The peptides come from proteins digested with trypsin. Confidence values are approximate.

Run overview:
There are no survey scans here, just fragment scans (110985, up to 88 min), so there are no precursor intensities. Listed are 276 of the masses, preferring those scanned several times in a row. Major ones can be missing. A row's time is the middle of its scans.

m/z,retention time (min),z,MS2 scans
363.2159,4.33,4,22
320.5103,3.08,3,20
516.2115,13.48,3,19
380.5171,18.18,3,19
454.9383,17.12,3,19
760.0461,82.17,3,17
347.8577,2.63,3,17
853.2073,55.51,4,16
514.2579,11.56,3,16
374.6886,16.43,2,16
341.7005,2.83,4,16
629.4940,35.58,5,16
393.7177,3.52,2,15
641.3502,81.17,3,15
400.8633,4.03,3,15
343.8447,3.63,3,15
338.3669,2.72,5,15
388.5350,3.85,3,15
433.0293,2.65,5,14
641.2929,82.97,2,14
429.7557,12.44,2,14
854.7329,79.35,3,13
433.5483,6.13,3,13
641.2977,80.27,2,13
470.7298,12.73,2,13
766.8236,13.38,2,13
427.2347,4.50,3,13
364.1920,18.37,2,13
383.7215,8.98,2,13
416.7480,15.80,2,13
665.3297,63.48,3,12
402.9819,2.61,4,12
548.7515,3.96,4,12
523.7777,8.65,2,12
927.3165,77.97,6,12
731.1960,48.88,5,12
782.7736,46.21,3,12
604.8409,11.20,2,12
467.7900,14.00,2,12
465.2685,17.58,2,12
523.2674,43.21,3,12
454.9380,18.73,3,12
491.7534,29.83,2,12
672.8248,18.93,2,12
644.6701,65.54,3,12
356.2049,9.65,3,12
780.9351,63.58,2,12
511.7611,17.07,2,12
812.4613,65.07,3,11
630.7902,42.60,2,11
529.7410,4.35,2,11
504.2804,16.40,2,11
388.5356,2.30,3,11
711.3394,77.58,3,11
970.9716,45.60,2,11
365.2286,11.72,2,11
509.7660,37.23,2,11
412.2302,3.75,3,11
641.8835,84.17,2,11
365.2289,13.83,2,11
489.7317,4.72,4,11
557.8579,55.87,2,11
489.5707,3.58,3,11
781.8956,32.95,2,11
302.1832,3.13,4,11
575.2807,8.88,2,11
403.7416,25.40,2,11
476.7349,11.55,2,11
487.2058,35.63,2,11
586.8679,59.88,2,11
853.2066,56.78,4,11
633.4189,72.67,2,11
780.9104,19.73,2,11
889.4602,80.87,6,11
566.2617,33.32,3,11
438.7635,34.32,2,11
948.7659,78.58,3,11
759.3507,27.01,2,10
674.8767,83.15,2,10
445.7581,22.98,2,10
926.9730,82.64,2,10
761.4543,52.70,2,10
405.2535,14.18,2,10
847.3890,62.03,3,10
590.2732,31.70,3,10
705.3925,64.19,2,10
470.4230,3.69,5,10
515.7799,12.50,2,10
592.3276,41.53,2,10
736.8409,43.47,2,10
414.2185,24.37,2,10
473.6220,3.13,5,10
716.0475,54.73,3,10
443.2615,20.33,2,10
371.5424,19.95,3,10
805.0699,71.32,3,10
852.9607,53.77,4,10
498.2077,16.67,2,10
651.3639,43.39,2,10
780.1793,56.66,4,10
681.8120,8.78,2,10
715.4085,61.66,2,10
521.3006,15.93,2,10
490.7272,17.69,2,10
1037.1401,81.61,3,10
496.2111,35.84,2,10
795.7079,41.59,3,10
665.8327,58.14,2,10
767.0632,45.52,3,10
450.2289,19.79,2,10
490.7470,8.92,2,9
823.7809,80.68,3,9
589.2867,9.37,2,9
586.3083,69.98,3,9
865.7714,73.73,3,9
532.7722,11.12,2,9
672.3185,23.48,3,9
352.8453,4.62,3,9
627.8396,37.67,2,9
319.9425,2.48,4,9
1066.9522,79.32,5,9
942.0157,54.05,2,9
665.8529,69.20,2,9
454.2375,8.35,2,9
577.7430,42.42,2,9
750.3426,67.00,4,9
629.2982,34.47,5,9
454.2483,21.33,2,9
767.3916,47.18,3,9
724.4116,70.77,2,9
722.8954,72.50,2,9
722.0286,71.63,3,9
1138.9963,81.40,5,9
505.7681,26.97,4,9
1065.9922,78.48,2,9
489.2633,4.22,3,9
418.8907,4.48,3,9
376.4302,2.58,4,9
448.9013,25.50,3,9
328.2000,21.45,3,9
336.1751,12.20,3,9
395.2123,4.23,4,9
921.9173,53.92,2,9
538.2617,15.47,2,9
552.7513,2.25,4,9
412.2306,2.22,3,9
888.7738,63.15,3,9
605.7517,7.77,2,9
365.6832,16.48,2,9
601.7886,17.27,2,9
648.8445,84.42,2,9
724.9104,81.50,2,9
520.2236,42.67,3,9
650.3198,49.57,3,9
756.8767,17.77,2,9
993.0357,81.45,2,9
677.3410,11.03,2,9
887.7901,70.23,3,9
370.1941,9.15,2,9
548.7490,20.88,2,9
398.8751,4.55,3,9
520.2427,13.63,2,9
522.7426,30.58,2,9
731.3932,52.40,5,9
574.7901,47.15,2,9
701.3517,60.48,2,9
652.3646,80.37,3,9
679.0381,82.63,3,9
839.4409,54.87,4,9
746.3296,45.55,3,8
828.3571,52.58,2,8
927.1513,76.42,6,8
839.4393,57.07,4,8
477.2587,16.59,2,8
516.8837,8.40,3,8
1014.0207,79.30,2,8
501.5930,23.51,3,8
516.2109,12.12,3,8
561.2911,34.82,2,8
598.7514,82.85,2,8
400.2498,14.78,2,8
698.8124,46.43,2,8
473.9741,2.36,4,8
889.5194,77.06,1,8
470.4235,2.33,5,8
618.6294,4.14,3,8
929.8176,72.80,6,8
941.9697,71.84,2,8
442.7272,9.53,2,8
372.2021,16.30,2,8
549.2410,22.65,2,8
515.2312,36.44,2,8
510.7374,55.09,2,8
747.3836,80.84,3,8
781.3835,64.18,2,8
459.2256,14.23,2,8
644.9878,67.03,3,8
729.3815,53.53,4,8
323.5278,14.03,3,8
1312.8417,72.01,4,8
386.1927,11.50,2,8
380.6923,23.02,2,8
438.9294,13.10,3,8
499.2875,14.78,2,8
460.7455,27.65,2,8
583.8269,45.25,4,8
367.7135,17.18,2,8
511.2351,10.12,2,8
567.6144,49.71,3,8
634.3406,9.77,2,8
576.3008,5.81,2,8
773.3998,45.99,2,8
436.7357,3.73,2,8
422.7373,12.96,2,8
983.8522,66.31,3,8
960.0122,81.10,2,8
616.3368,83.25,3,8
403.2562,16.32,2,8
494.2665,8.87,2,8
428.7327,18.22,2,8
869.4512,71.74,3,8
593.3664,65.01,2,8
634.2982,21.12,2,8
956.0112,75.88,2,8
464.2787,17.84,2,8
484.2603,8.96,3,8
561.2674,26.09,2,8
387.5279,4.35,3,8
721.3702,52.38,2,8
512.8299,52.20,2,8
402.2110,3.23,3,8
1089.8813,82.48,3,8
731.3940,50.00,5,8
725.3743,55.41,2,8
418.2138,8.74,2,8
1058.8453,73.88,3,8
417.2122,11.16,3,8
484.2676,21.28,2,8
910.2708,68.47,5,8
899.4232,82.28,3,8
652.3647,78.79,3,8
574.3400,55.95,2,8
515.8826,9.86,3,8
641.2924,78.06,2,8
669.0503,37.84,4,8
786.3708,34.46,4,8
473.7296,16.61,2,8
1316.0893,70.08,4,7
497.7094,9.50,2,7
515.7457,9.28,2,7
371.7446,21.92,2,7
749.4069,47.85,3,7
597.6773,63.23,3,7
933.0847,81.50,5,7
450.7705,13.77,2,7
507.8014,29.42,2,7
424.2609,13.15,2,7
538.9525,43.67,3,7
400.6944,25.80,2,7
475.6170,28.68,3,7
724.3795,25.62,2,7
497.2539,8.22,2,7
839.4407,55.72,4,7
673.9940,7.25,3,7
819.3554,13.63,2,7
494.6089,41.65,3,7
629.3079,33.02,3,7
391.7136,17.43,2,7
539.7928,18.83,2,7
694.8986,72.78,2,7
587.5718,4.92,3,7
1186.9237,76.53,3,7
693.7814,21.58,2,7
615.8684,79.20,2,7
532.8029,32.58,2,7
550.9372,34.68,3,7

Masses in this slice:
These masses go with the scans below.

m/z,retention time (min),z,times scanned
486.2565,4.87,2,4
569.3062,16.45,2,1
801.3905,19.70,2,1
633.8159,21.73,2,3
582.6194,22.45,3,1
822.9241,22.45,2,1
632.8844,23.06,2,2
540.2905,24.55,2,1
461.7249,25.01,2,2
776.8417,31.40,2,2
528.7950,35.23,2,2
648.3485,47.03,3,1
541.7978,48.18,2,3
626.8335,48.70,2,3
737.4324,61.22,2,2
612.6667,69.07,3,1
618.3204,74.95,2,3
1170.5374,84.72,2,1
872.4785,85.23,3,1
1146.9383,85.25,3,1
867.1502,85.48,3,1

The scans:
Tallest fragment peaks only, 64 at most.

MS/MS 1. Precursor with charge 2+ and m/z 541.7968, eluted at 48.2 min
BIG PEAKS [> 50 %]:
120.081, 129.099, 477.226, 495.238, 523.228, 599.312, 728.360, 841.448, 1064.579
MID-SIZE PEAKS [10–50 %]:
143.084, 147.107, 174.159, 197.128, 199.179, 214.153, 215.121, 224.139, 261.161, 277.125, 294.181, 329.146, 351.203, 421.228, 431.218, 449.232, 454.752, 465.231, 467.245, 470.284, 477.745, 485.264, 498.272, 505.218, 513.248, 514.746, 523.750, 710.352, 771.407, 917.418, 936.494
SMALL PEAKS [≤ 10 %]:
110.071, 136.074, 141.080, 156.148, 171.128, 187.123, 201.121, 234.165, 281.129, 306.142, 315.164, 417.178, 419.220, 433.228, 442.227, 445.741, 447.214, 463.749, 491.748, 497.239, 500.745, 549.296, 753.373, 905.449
Candidates:
1) QLLETFGFK (secure)
Fragment matches: 120.081 is imm(F), 214.153 is a(2), 224.139 is b(2)-18, 294.181 is y(2), 351.203 is y(3), 421.228 is y(7)^2+, 467.245 is b(4)-17, 498.272 is y(4), 599.312 is y(5), 710.352 is y(6)-18, 728.360 is y(6), 771.407 is b(7)-18, 841.448 is y(7), 936.494 is b(8)

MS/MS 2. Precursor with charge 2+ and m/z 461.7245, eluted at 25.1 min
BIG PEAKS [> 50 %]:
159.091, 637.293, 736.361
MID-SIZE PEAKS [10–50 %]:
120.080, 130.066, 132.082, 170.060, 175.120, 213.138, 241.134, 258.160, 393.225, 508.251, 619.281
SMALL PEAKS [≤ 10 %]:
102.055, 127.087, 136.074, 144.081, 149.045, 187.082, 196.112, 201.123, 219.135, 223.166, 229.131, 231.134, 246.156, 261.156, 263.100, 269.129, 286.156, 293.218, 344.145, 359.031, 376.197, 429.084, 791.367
Candidates:
1) WVEDFAR (secure)
Fragment matches: 102.055 is imm(E), 120.080 is imm(F), 159.091 is imm(W), 175.120 is y(1), 229.131 is y(2)-17, 246.156 is y(2), 258.160 is a(2), 263.100 is int. DF, 286.156 is b(2), 344.145 is int. VED, 376.197 is y(3)-17, 393.225 is y(3), 508.251 is y(4), 619.281 is y(5)-18, 637.293 is y(5), 736.361 is y(6)

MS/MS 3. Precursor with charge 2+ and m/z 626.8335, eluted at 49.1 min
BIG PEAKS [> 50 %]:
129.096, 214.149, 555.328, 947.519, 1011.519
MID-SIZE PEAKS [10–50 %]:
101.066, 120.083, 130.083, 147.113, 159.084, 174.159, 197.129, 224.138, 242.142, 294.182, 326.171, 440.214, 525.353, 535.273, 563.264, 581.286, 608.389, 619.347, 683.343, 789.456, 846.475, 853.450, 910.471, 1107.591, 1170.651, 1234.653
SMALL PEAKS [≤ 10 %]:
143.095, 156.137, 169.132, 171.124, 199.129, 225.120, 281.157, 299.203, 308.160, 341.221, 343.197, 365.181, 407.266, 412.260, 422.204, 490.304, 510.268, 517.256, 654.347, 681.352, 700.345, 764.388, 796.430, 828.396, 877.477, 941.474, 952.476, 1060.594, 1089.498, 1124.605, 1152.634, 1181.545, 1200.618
Candidates:
1) QLTGGIEM[Oxidation]LFK (secure)
Fragment matches: 120.083 is imm(F), 147.113 is y(1), 224.138 is b(2)-18, 294.182 is y(2), 326.171 is b(3)-17, 343.197 is b(3), 407.266 is y(3), 440.214 is b(5)-17, 490.304 is y(4)-64, 619.347 is y(5)-64, 681.352 is b(7)-18, 683.343 is y(5), 789.456 is y(7)-64, 796.430 is y(6), 828.396 is b(8)-18, 846.475 is y(8)-64, 853.450 is y(7), 910.471 is y(8), 941.474 is b(9)-18, 947.519 is y(9)-64, 1011.519 is y(9), 1124.605 is y(10)

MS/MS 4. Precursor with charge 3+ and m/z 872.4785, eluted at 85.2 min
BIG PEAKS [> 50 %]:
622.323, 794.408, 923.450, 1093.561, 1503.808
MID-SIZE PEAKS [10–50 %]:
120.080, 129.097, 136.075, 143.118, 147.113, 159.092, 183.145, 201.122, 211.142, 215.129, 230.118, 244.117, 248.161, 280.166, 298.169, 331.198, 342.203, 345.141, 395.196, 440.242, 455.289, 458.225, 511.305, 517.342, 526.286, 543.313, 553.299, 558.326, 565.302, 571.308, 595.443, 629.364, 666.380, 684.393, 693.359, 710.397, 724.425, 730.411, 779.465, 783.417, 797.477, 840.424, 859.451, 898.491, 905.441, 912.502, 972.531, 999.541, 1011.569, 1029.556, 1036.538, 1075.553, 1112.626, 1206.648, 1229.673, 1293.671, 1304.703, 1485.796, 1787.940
Candidates:
1) TQDLLLLDVTPLSLGIETAGGIM[Oxidation]TK (secure)
Fragment matches: 147.113 is y(1), 201.122 is int. VT, 248.161 is y(2), 331.198 is y(3)-64, 342.203 is int. DLL, 345.141 is b(3), 395.196 is y(3), 455.289 is int. DLLL, 458.225 is b(4), 543.313 is a(5), 553.299 is b(5)-18, 558.326 is y(6)-64, 565.302 is y(5), 571.308 is b(5), 622.323 is y(6), 629.364 is y(7)-64, 666.380 is b(6)-18, 684.393 is b(6), 693.359 is y(7), 730.411 is y(8)-64, 779.465 is b(7)-18, 794.408 is y(8), 797.477 is b(7), 859.451 is y(9)-64, 905.441 is y(9)-18, 912.502 is b(8), 923.450 is y(9), 972.531 is y(10)-64, 1011.569 is b(9), 1029.556 is y(11)-64, 1036.538 is y(10), 1075.553 is y(11)-18, 1093.561 is y(11), 1112.626 is b(10), 1206.648 is y(12), 1229.673 is y(13)-64, 1293.671 is y(13), 1485.796 is y(15)-18, 1503.808 is y(15)

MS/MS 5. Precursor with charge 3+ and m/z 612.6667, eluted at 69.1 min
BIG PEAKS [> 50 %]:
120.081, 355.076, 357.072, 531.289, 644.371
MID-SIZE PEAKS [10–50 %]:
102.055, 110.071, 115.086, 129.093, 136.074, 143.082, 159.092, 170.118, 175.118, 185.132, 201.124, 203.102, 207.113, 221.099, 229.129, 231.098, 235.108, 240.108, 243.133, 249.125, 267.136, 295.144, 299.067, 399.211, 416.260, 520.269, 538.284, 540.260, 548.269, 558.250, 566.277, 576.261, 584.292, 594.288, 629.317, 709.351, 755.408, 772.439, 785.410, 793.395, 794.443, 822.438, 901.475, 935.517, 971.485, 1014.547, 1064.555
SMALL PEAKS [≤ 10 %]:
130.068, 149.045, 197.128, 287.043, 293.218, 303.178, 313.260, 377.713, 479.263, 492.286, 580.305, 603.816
Candidates:
1) TELVHEILEQLDLQR (secure)
Fragment matches: 102.055 is imm(E), 110.071 is imm(H), 175.118 is y(1), 203.102 is a(2), 231.098 is b(2), 303.178 is y(2), 377.713 is y(6)-18^2+, 416.260 is y(3), 479.263 is int. ELVH, 531.289 is y(4), 580.305 is b(5), 644.371 is y(5), 709.351 is b(6), 755.408 is y(6)-17, 772.439 is y(6), 794.443 is y(13)-18^2+, 822.438 is b(7), 901.475 is y(7), 935.517 is b(8), 1014.547 is y(8), 1064.555 is b(9)

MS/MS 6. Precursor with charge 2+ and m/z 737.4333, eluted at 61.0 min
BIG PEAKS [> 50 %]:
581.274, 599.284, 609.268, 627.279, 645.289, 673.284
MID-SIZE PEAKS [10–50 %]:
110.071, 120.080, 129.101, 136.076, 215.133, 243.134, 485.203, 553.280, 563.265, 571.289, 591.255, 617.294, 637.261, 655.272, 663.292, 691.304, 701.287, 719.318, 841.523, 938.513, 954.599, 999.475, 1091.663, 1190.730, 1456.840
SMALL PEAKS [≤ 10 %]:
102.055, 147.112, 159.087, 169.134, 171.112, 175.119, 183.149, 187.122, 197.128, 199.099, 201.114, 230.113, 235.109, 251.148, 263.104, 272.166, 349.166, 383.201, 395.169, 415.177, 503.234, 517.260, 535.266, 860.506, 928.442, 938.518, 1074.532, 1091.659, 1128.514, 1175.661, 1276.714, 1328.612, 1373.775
Candidates:
1) WPVHLIETLLPR (uncertain)
2) WPVHLLETLLPR (uncertain)
These differ only by I and L, which have the same mass.
Fragment matches (best match): 102.055 is imm(E), 110.071 is imm(H), 175.119 is y(1), 383.201 is b(3), 841.523 is y(7), 954.599 is y(8), 1091.659 is y(9), 1190.730 is y(10)

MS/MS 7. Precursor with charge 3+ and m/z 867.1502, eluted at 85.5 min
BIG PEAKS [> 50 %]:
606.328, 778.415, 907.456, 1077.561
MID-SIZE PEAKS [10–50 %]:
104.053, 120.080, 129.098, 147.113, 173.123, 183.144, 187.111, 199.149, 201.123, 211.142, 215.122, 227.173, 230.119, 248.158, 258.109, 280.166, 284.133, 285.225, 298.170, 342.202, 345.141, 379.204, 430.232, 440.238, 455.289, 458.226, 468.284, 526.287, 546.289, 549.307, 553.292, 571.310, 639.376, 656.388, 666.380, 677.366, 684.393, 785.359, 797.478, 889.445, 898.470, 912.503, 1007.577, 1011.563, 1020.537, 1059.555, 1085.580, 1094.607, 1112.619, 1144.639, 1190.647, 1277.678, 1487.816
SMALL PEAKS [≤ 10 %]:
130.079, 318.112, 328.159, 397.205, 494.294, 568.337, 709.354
Compared with scan 4, this peptide measures about 15.98 Da lighter. Recurring here: scan 4's b(5), b(6), b(7), b(8), b(9), b(10), y(1) and y(2). Moved by the same mass: that scan's y(3) to 379.204, y(5) to 549.307, y(6) to 606.328, y(7) to 677.366, y(8) to 778.415.
Candidates:
1) TQDLLLLDVTPLSLGIETAGGIMTK (secure)
Fragment matches: 104.053 is imm(M), 147.113 is y(1), 201.123 is int. VT, 227.173 is int. LL, 248.158 is y(2), 342.202 is int. DLL, 345.141 is b(3), 379.204 is y(3), 430.232 is a(4), 455.289 is int. DLLL, 458.226 is b(4), 468.284 is int. PLSLG, 549.307 is y(5), 571.310 is b(5), 606.328 is y(6), 666.380 is b(6)-18, 677.366 is y(7), 684.393 is b(6), 778.415 is y(8), 797.478 is b(7), 889.445 is y(9)-18, 907.456 is y(9), 912.503 is b(8), 1011.563 is b(9), 1020.537 is y(10), 1059.555 is y(11)-18, 1077.561 is y(11), 1094.607 is b(10)-18, 1112.619 is b(10), 1190.647 is y(12), 1277.678 is y(13), 1487.816 is y(15)

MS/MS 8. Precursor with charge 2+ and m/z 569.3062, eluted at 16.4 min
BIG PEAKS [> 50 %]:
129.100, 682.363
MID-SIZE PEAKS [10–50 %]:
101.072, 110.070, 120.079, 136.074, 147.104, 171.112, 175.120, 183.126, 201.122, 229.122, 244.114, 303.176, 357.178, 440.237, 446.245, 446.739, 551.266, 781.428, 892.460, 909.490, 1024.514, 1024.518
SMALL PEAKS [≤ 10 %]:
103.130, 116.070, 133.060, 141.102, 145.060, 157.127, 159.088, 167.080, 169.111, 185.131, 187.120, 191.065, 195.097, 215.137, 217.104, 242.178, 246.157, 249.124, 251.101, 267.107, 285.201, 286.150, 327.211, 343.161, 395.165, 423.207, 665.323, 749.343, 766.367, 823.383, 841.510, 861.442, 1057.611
Candidates:
1) LDQVLEHQR (secure)
Fragment matches: 101.072 is imm(Q), 110.070 is imm(H), 175.120 is y(1), 201.122 is a(2), 229.122 is b(2), 267.107 is int. EH, 286.150 is y(2)-17, 303.176 is y(2), 343.161 is int. DQV, 357.178 is b(3), 395.165 is int. EHQ, 423.207 is y(3)-17, 440.237 is y(3), 446.245 is y(7)-18^2+, 446.739 is y(7)-17^2+, 551.266 is y(4)-18, 682.363 is y(5), 781.428 is y(6), 892.460 is y(7)-17, 909.490 is y(7), 1024.518 is y(8)

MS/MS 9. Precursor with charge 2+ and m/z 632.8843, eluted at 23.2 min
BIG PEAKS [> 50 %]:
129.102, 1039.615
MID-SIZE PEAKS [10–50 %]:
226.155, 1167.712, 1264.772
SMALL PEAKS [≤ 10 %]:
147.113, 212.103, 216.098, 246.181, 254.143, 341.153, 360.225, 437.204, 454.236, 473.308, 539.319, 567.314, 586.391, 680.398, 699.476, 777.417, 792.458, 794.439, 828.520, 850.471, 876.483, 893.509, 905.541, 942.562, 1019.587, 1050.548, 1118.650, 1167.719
Candidates:
1) PKPNELLINVK (uncertain)
2) PKPNEILINVK (uncertain)
These differ only by I and L, which have the same mass.
Fragment matches (best match): 129.102 is y(1)-18, 147.113 is y(1), 212.103 is int. PN, 226.155 is b(2), 246.181 is y(2), 360.225 is y(3), 473.308 is y(4), 567.314 is int. PNELL, 586.391 is y(5), 680.398 is int. PNELLI, 699.476 is y(6), 792.458 is b(7), 828.520 is y(7), 905.541 is b(8), 942.562 is y(8), 1019.587 is b(9), 1039.615 is y(9), 1118.650 is b(10), 1167.712 is y(10)

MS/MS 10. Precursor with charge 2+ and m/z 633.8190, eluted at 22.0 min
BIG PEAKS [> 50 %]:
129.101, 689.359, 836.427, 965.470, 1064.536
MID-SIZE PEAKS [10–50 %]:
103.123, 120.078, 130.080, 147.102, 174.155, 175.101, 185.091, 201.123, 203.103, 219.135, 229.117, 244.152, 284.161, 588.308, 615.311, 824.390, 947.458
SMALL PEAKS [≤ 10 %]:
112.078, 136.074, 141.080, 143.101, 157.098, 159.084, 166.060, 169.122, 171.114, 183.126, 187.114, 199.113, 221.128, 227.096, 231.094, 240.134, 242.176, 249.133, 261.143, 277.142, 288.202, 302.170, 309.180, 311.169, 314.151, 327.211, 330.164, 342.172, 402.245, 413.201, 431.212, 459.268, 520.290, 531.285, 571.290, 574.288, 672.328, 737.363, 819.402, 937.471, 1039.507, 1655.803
Candidates:
1) TTVEFTGENLR (secure)
Fragment matches: 120.078 is imm(F), 185.091 is b(2)-18, 201.123 is int. TV, 203.103 is b(2), 229.117 is int. VE, 284.161 is b(3)-18, 288.202 is y(2), 302.170 is b(3), 330.164 is int. TVE, 402.245 is y(3), 413.201 is b(4)-18, 431.212 is b(4), 531.285 is y(4), 571.290 is y(5)-17, 574.288 is y(10)-18^2+, 588.308 is y(5), 672.328 is y(6)-17, 689.359 is y(6), 819.402 is y(7)-17, 836.427 is y(7), 947.458 is y(8)-18, 965.470 is y(8), 1064.536 is y(9)

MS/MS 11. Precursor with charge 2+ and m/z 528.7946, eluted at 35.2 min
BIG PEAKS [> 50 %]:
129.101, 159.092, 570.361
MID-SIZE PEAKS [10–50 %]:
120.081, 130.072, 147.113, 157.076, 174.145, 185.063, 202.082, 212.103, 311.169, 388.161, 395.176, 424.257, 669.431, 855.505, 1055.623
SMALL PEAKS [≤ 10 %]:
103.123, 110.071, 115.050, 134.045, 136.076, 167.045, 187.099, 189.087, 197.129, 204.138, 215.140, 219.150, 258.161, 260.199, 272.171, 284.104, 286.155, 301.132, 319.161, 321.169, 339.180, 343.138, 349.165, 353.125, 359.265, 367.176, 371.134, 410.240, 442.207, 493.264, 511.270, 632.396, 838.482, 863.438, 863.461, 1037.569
Candidates:
1) SNWVPNVIK (secure)
Fragment matches: 129.101 is y(1)-18, 147.113 is y(1), 159.092 is imm(W), 202.082 is b(2), 260.199 is y(2), 311.169 is int. VPN, 359.265 is y(3), 371.134 is b(3)-17, 388.161 is b(3), 410.240 is int. VPNV, 424.257 is int. PNVI, 570.361 is y(5), 669.431 is y(6), 838.482 is y(7)-17, 855.505 is y(7)

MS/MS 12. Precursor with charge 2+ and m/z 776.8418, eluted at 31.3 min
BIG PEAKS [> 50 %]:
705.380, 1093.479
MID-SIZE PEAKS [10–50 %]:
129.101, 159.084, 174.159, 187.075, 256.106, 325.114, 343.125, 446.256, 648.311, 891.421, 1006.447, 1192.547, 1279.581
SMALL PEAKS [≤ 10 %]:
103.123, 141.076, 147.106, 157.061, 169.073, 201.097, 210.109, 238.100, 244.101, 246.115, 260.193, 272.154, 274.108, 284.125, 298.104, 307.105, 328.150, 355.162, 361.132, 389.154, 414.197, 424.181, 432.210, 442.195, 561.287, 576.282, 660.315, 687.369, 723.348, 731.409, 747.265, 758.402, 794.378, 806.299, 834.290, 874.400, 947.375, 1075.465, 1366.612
Candidates:
1) DASSVSDNESDWLK (secure)
Fragment matches: 129.101 is y(1)-18, 260.193 is y(2), 343.125 is b(4)-18, 361.132 is b(4), 442.195 is b(5)-18, 874.400 is y(7)-17, 891.421 is y(7), 1006.447 is y(8), 1075.465 is y(9)-18, 1093.479 is y(9), 1192.547 is y(10), 1279.581 is y(11), 1366.612 is y(12)

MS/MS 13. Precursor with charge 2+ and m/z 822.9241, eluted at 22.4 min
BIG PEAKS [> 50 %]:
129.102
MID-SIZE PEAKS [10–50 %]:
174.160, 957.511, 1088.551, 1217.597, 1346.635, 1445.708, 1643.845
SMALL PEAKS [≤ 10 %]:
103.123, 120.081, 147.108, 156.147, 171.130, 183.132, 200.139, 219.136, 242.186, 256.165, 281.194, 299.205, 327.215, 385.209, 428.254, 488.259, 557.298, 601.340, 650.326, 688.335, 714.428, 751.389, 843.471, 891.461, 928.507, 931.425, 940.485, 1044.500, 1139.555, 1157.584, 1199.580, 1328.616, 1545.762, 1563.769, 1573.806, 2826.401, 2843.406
Candidates:
1) AKVEEMNEIINQAR (secure)
Fragment matches: 200.139 is b(2), 281.194 is b(3)-18, 299.205 is b(3), 428.254 is b(4), 488.259 is y(4), 557.298 is b(5), 601.340 is y(5), 688.335 is b(6), 714.428 is y(6), 843.471 is y(7), 931.425 is b(8), 940.485 is y(8)-17, 957.511 is y(8), 1044.500 is b(9), 1088.551 is y(9), 1157.584 is b(10), 1199.580 is y(10)-18, 1217.597 is y(10), 1328.616 is y(11)-18, 1346.635 is y(11), 1445.708 is y(12), 1573.806 is y(13)

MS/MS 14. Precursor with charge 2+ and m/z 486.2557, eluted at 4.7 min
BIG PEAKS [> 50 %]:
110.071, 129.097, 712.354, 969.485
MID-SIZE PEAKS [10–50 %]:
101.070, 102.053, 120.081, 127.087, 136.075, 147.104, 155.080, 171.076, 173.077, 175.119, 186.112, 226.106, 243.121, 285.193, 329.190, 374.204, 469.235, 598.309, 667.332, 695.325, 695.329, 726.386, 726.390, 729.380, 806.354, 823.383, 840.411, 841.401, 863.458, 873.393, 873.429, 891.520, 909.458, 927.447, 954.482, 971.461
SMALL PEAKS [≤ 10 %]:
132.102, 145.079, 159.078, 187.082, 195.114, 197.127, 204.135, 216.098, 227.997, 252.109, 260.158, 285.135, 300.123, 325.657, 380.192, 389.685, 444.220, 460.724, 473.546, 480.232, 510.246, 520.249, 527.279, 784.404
Candidates:
1) KFHNANQL (probable)
Fragment matches: 101.070 is imm(Q), 110.071 is imm(H), 120.081 is imm(F), 132.102 is y(1), 260.158 is y(2), 374.204 is y(3), 510.246 is b(4)-17, 527.279 is b(4), 598.309 is b(5), 695.325 is b(6)-17, 712.354 is b(6), 823.383 is b(7)-17, 840.411 is b(7)

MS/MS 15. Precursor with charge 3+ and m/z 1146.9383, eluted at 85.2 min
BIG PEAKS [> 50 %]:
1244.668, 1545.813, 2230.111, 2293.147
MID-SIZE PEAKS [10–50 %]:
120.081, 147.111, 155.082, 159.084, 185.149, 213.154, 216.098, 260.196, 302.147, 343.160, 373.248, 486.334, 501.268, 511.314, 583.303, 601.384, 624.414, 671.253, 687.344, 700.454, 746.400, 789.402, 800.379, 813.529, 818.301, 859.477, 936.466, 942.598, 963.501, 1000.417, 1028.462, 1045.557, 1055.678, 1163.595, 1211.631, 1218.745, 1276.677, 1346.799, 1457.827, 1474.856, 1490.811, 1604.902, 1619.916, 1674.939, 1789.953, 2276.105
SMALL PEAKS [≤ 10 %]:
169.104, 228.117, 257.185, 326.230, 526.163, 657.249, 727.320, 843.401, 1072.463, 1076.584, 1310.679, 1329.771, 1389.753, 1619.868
Candidates:
1) VLIANIDATANDVQNVEIPGFPAIYLWPAGEK (probable)
Fragment matches: 120.081 is imm(F), 147.111 is y(1), 343.160 is int. NID, 501.268 is y(5), 511.314 is b(5), 624.414 is b(6), 687.344 is y(6), 963.501 is y(8), 1076.584 is y(9), 1163.595 is y(21)-17^2+, 1211.631 is b(12), 1244.668 is y(11), 1310.679 is b(13), 1545.813 is y(14)

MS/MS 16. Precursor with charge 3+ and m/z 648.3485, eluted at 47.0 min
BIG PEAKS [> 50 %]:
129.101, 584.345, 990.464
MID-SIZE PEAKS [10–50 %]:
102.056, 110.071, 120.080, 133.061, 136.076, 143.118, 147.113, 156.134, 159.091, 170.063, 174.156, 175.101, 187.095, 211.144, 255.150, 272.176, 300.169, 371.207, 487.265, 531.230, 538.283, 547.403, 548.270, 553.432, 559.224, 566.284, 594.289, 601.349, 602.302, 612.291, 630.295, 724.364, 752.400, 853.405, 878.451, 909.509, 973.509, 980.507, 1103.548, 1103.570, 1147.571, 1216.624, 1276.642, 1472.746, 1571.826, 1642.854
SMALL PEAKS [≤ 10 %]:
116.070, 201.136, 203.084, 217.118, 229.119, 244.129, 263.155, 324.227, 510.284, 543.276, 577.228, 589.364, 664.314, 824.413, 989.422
Candidates:
1) WLAVGQALIHEGYTVER via the M+1 peak (secure)
Fragment matches: 102.056 is imm(E), 110.071 is imm(H), 136.076 is imm(Y), 159.091 is imm(W), 244.129 is y(4)-17^2+, 272.176 is a(2), 300.169 is b(2), 371.207 is b(3), 543.276 is y(9)-18^2+, 724.364 is y(6), 853.405 is y(7), 990.464 is y(8), 1103.548 is y(9), 1216.624 is y(10), 1472.746 is y(13), 1571.826 is y(14), 1642.854 is y(15)

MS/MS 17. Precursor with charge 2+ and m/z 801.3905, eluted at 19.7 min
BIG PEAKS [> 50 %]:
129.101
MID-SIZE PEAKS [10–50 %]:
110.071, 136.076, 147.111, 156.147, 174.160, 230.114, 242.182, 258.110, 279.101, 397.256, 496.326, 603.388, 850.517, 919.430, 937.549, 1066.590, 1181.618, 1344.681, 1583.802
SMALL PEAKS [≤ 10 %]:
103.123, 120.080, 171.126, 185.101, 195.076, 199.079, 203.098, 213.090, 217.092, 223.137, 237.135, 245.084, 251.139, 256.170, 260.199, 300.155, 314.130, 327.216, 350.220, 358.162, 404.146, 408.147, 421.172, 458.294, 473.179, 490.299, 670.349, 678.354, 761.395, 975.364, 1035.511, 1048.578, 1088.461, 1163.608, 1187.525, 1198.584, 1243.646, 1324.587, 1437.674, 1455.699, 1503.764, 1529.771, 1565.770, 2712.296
Candidates:
1) QEYDESGPSIVHLK (secure)
Fragment matches: 110.071 is imm(H), 129.101 is y(1)-18, 136.076 is imm(Y), 147.111 is y(1), 230.114 is a(2), 237.135 is int. VH, 258.110 is b(2), 260.199 is y(2), 279.101 is int. YD, 350.220 is int. IVH, 397.256 is y(3), 404.146 is b(3)-17, 421.172 is b(3), 496.326 is y(4), 850.517 is y(8), 937.549 is y(9), 975.364 is b(9)-18, 1048.578 is y(10)-18, 1066.590 is y(10), 1088.461 is b(10)-18, 1163.608 is y(11)-18, 1181.618 is y(11), 1187.525 is b(11)-18, 1324.587 is b(12)-18, 1344.681 is y(12), 1437.674 is b(13)-18

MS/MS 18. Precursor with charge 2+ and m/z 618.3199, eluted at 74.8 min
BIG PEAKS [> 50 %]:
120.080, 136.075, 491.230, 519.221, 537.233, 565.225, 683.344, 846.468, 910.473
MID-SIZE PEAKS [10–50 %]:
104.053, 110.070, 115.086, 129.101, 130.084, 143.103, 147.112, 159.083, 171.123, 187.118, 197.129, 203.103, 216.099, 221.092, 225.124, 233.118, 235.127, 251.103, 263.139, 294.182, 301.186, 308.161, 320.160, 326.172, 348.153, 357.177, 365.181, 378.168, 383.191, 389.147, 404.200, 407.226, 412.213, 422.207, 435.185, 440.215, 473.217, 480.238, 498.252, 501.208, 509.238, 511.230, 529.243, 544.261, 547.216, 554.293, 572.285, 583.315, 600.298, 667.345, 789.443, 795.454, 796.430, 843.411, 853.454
Compared with scan 3, the neutral mass is about 17.03 Da lighter. Recurring here: scan 3's y(1), y(2), y(5), y(6), y(7) and y(8). Moved by the same mass: scan 3's b(3) to 326.172.
Candidates:
1) [Gln->pyro-Glu]-QLTGGIEM[Oxidation]LFK (secure)
Fragment matches: 104.053 is imm(M), 120.080 is imm(F), 147.112 is y(1), 197.129 is a(2), 216.099 is int. TGG, 225.124 is b(2), 294.182 is y(2), 308.161 is b(3)-18, 326.172 is b(3), 357.177 is int. GGIE, 365.181 is b(4)-18, 383.191 is b(4), 422.207 is b(5)-18, 440.215 is b(5), 683.344 is y(5), 796.430 is y(6), 846.468 is y(8)-64, 853.454 is y(7), 910.473 is y(8)

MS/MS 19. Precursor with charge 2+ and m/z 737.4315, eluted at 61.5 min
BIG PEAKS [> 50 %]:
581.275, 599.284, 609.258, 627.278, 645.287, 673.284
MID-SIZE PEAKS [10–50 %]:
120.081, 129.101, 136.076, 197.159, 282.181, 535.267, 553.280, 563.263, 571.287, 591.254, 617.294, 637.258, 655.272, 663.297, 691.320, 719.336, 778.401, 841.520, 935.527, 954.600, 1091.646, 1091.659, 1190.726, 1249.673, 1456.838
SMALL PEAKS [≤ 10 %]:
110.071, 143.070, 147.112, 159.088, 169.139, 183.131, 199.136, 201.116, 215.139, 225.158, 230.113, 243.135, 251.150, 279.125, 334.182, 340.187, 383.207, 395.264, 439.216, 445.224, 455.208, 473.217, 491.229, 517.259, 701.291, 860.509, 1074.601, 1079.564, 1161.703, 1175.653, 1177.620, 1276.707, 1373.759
Candidates:
1) WPVHLIETLLPR (uncertain)
2) WPVHLLETLLPR (uncertain)
These differ only by I and L, which have the same mass.
Fragment matches (best match): 110.071 is imm(H), 383.207 is b(3), 841.520 is y(7), 954.600 is y(8), 1091.659 is y(9), 1190.726 is y(10)

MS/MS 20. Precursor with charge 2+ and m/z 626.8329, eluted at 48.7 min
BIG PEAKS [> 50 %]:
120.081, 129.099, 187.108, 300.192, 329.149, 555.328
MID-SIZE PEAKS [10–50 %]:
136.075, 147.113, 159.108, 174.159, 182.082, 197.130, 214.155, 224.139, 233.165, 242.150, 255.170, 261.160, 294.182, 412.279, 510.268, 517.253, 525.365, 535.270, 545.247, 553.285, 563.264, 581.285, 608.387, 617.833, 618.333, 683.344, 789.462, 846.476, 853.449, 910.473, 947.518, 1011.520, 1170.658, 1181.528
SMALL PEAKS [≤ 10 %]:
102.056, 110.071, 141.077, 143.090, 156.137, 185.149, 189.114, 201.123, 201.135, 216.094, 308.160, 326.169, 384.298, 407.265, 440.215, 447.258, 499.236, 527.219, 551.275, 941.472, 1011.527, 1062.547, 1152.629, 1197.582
The same precursor as scan 3 and at about the same time. Shared peaks include scan 3's y(1), y(2), y(3), y(5), y(7), y(8) and y(9).
Candidates:
1) QLTGGIEM[Oxidation]LFK (secure)
Fragment matches: 102.056 is imm(E), 120.081 is imm(F), 147.113 is y(1), 214.155 is a(2), 224.139 is b(2)-18, 242.150 is b(2), 294.182 is y(2), 326.169 is b(3)-17, 407.265 is y(3), 440.215 is b(5)-17, 617.833 is precursor-18^2+, 618.333 is precursor-18^2+ isotope, 683.344 is y(5), 846.476 is y(8)-64, 853.449 is y(7), 910.473 is y(8), 941.472 is b(9)-18, 947.518 is y(9)-64, 1011.520 is y(9)

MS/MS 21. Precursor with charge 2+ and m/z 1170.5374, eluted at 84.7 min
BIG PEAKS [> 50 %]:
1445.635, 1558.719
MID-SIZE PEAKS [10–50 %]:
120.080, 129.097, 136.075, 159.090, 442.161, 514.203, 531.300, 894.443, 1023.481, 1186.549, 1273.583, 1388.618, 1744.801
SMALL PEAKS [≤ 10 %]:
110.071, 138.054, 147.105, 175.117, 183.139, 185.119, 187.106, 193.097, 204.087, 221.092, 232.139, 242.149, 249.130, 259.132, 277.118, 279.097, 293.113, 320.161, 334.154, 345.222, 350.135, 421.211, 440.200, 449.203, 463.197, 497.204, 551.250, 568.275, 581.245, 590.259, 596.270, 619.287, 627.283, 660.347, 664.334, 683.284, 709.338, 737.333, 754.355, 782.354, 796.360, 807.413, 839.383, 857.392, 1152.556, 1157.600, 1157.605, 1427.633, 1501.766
Candidates:
1) VGYEFWLGDSYESFEWLGR (secure)
Fragment matches: 120.080 is imm(F), 136.075 is imm(Y), 159.090 is imm(W), 175.117 is y(1), 193.097 is int. GY-28, 221.092 is int. GY, 232.139 is y(2), 277.118 is int. EF, 293.113 is int. YE, 320.161 is b(3), 334.154 is int. FW, 345.222 is y(3), 350.135 is int. GYE, 421.211 is a(4), 449.203 is b(4), 463.197 is int. EFW, 497.204 is int. GYEF, 531.300 is y(4), 568.275 is a(5), 596.270 is b(5), 660.347 is y(5), 754.355 is a(6), 782.354 is b(6), 807.413 is y(6), 894.443 is y(7), 1023.481 is y(8), 1186.549 is y(9), 1273.583 is y(10), 1388.618 is y(11), 1427.633 is y(12)-18, 1445.635 is y(12), 1558.719 is y(13), 1744.801 is y(14)

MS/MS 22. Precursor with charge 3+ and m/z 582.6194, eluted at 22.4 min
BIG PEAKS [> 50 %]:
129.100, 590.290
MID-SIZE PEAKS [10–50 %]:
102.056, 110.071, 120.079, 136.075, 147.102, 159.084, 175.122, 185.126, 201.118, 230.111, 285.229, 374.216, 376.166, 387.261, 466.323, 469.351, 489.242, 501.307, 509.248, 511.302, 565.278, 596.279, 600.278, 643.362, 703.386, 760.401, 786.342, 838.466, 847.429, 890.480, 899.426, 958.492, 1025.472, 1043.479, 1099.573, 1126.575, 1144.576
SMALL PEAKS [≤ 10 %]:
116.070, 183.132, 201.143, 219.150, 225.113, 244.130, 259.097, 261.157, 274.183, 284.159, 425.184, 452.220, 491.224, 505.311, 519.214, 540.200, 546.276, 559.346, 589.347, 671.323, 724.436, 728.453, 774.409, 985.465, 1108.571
Candidates:
1) VFSHQ[Deamidated]ADLSGITDQAR (probable)
Fragment matches: 110.071 is imm(H), 120.079 is imm(F), 175.122 is y(1), 219.150 is a(2), 374.216 is y(3), 489.242 is y(4), 565.278 is y(11)-17^2+, 590.290 is y(5), 600.278 is b(5), 671.323 is b(6), 760.401 is y(7), 786.342 is b(7), 847.429 is y(8), 899.426 is b(8), 1025.472 is b(10)-18, 1043.479 is b(10)

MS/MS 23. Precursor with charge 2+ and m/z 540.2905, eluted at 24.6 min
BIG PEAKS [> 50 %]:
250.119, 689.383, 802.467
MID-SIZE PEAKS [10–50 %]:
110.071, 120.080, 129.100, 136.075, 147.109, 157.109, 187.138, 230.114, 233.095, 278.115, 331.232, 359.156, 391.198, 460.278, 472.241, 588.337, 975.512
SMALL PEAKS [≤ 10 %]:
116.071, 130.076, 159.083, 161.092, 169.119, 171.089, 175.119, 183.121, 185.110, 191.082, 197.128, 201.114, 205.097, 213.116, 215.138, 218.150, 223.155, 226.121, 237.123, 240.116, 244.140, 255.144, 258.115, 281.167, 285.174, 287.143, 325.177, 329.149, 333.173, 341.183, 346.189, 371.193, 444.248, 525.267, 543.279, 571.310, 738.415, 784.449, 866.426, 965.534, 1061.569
Candidates:
1) NYITQELAK (secure)
Fragment matches: 136.075 is imm(Y), 197.128 is int. IT-18, 215.138 is int. IT, 218.150 is y(2), 230.114 is int. TQ, 250.119 is a(2), 278.115 is b(2), 331.232 is y(3), 359.156 is int. TQE, 371.193 is int. QEL, 391.198 is b(3), 460.278 is y(4), 472.241 is int. ITQE, 571.310 is y(5)-17, 588.337 is y(5), 689.383 is y(6), 802.467 is y(7), 965.534 is y(8)

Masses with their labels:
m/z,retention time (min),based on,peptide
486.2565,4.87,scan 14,KFHNANQL
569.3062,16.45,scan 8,LDQVLEHQR
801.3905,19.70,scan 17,QEYDESGPSIVHLK
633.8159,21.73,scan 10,TTVEFTGENLR
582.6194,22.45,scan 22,VFSHQ[Deamidated]ADLSGITDQAR
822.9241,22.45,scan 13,AKVEEMNEIINQAR
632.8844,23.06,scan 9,PKPNELLINVK (I or L uncertain)
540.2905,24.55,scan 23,NYITQELAK
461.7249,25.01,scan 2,WVEDFAR
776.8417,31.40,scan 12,DASSVSDNESDWLK
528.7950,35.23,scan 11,SNWVPNVIK
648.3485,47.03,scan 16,WLAVGQALIHEGYTVER via the M+1 peak
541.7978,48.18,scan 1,QLLETFGFK
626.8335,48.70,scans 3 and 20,QLTGGIEM[Oxidation]LFK
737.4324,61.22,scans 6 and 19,WPVHLIETLLPR (I or L uncertain)
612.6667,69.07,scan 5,TELVHEILEQLDLQR
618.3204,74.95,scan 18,[Gln->pyro-Glu]-QLTGGIEM[Oxidation]LFK
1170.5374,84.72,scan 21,VGYEFWLGDSYESFEWLGR
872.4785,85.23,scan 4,TQDLLLLDVTPLSLGIETAGGIM[Oxidation]TK
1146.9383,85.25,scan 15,VLIANIDATANDVQNVEIPGFPAIYLWPAGEK
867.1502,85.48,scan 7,TQDLLLLDVTPLSLGIETAGGIMTK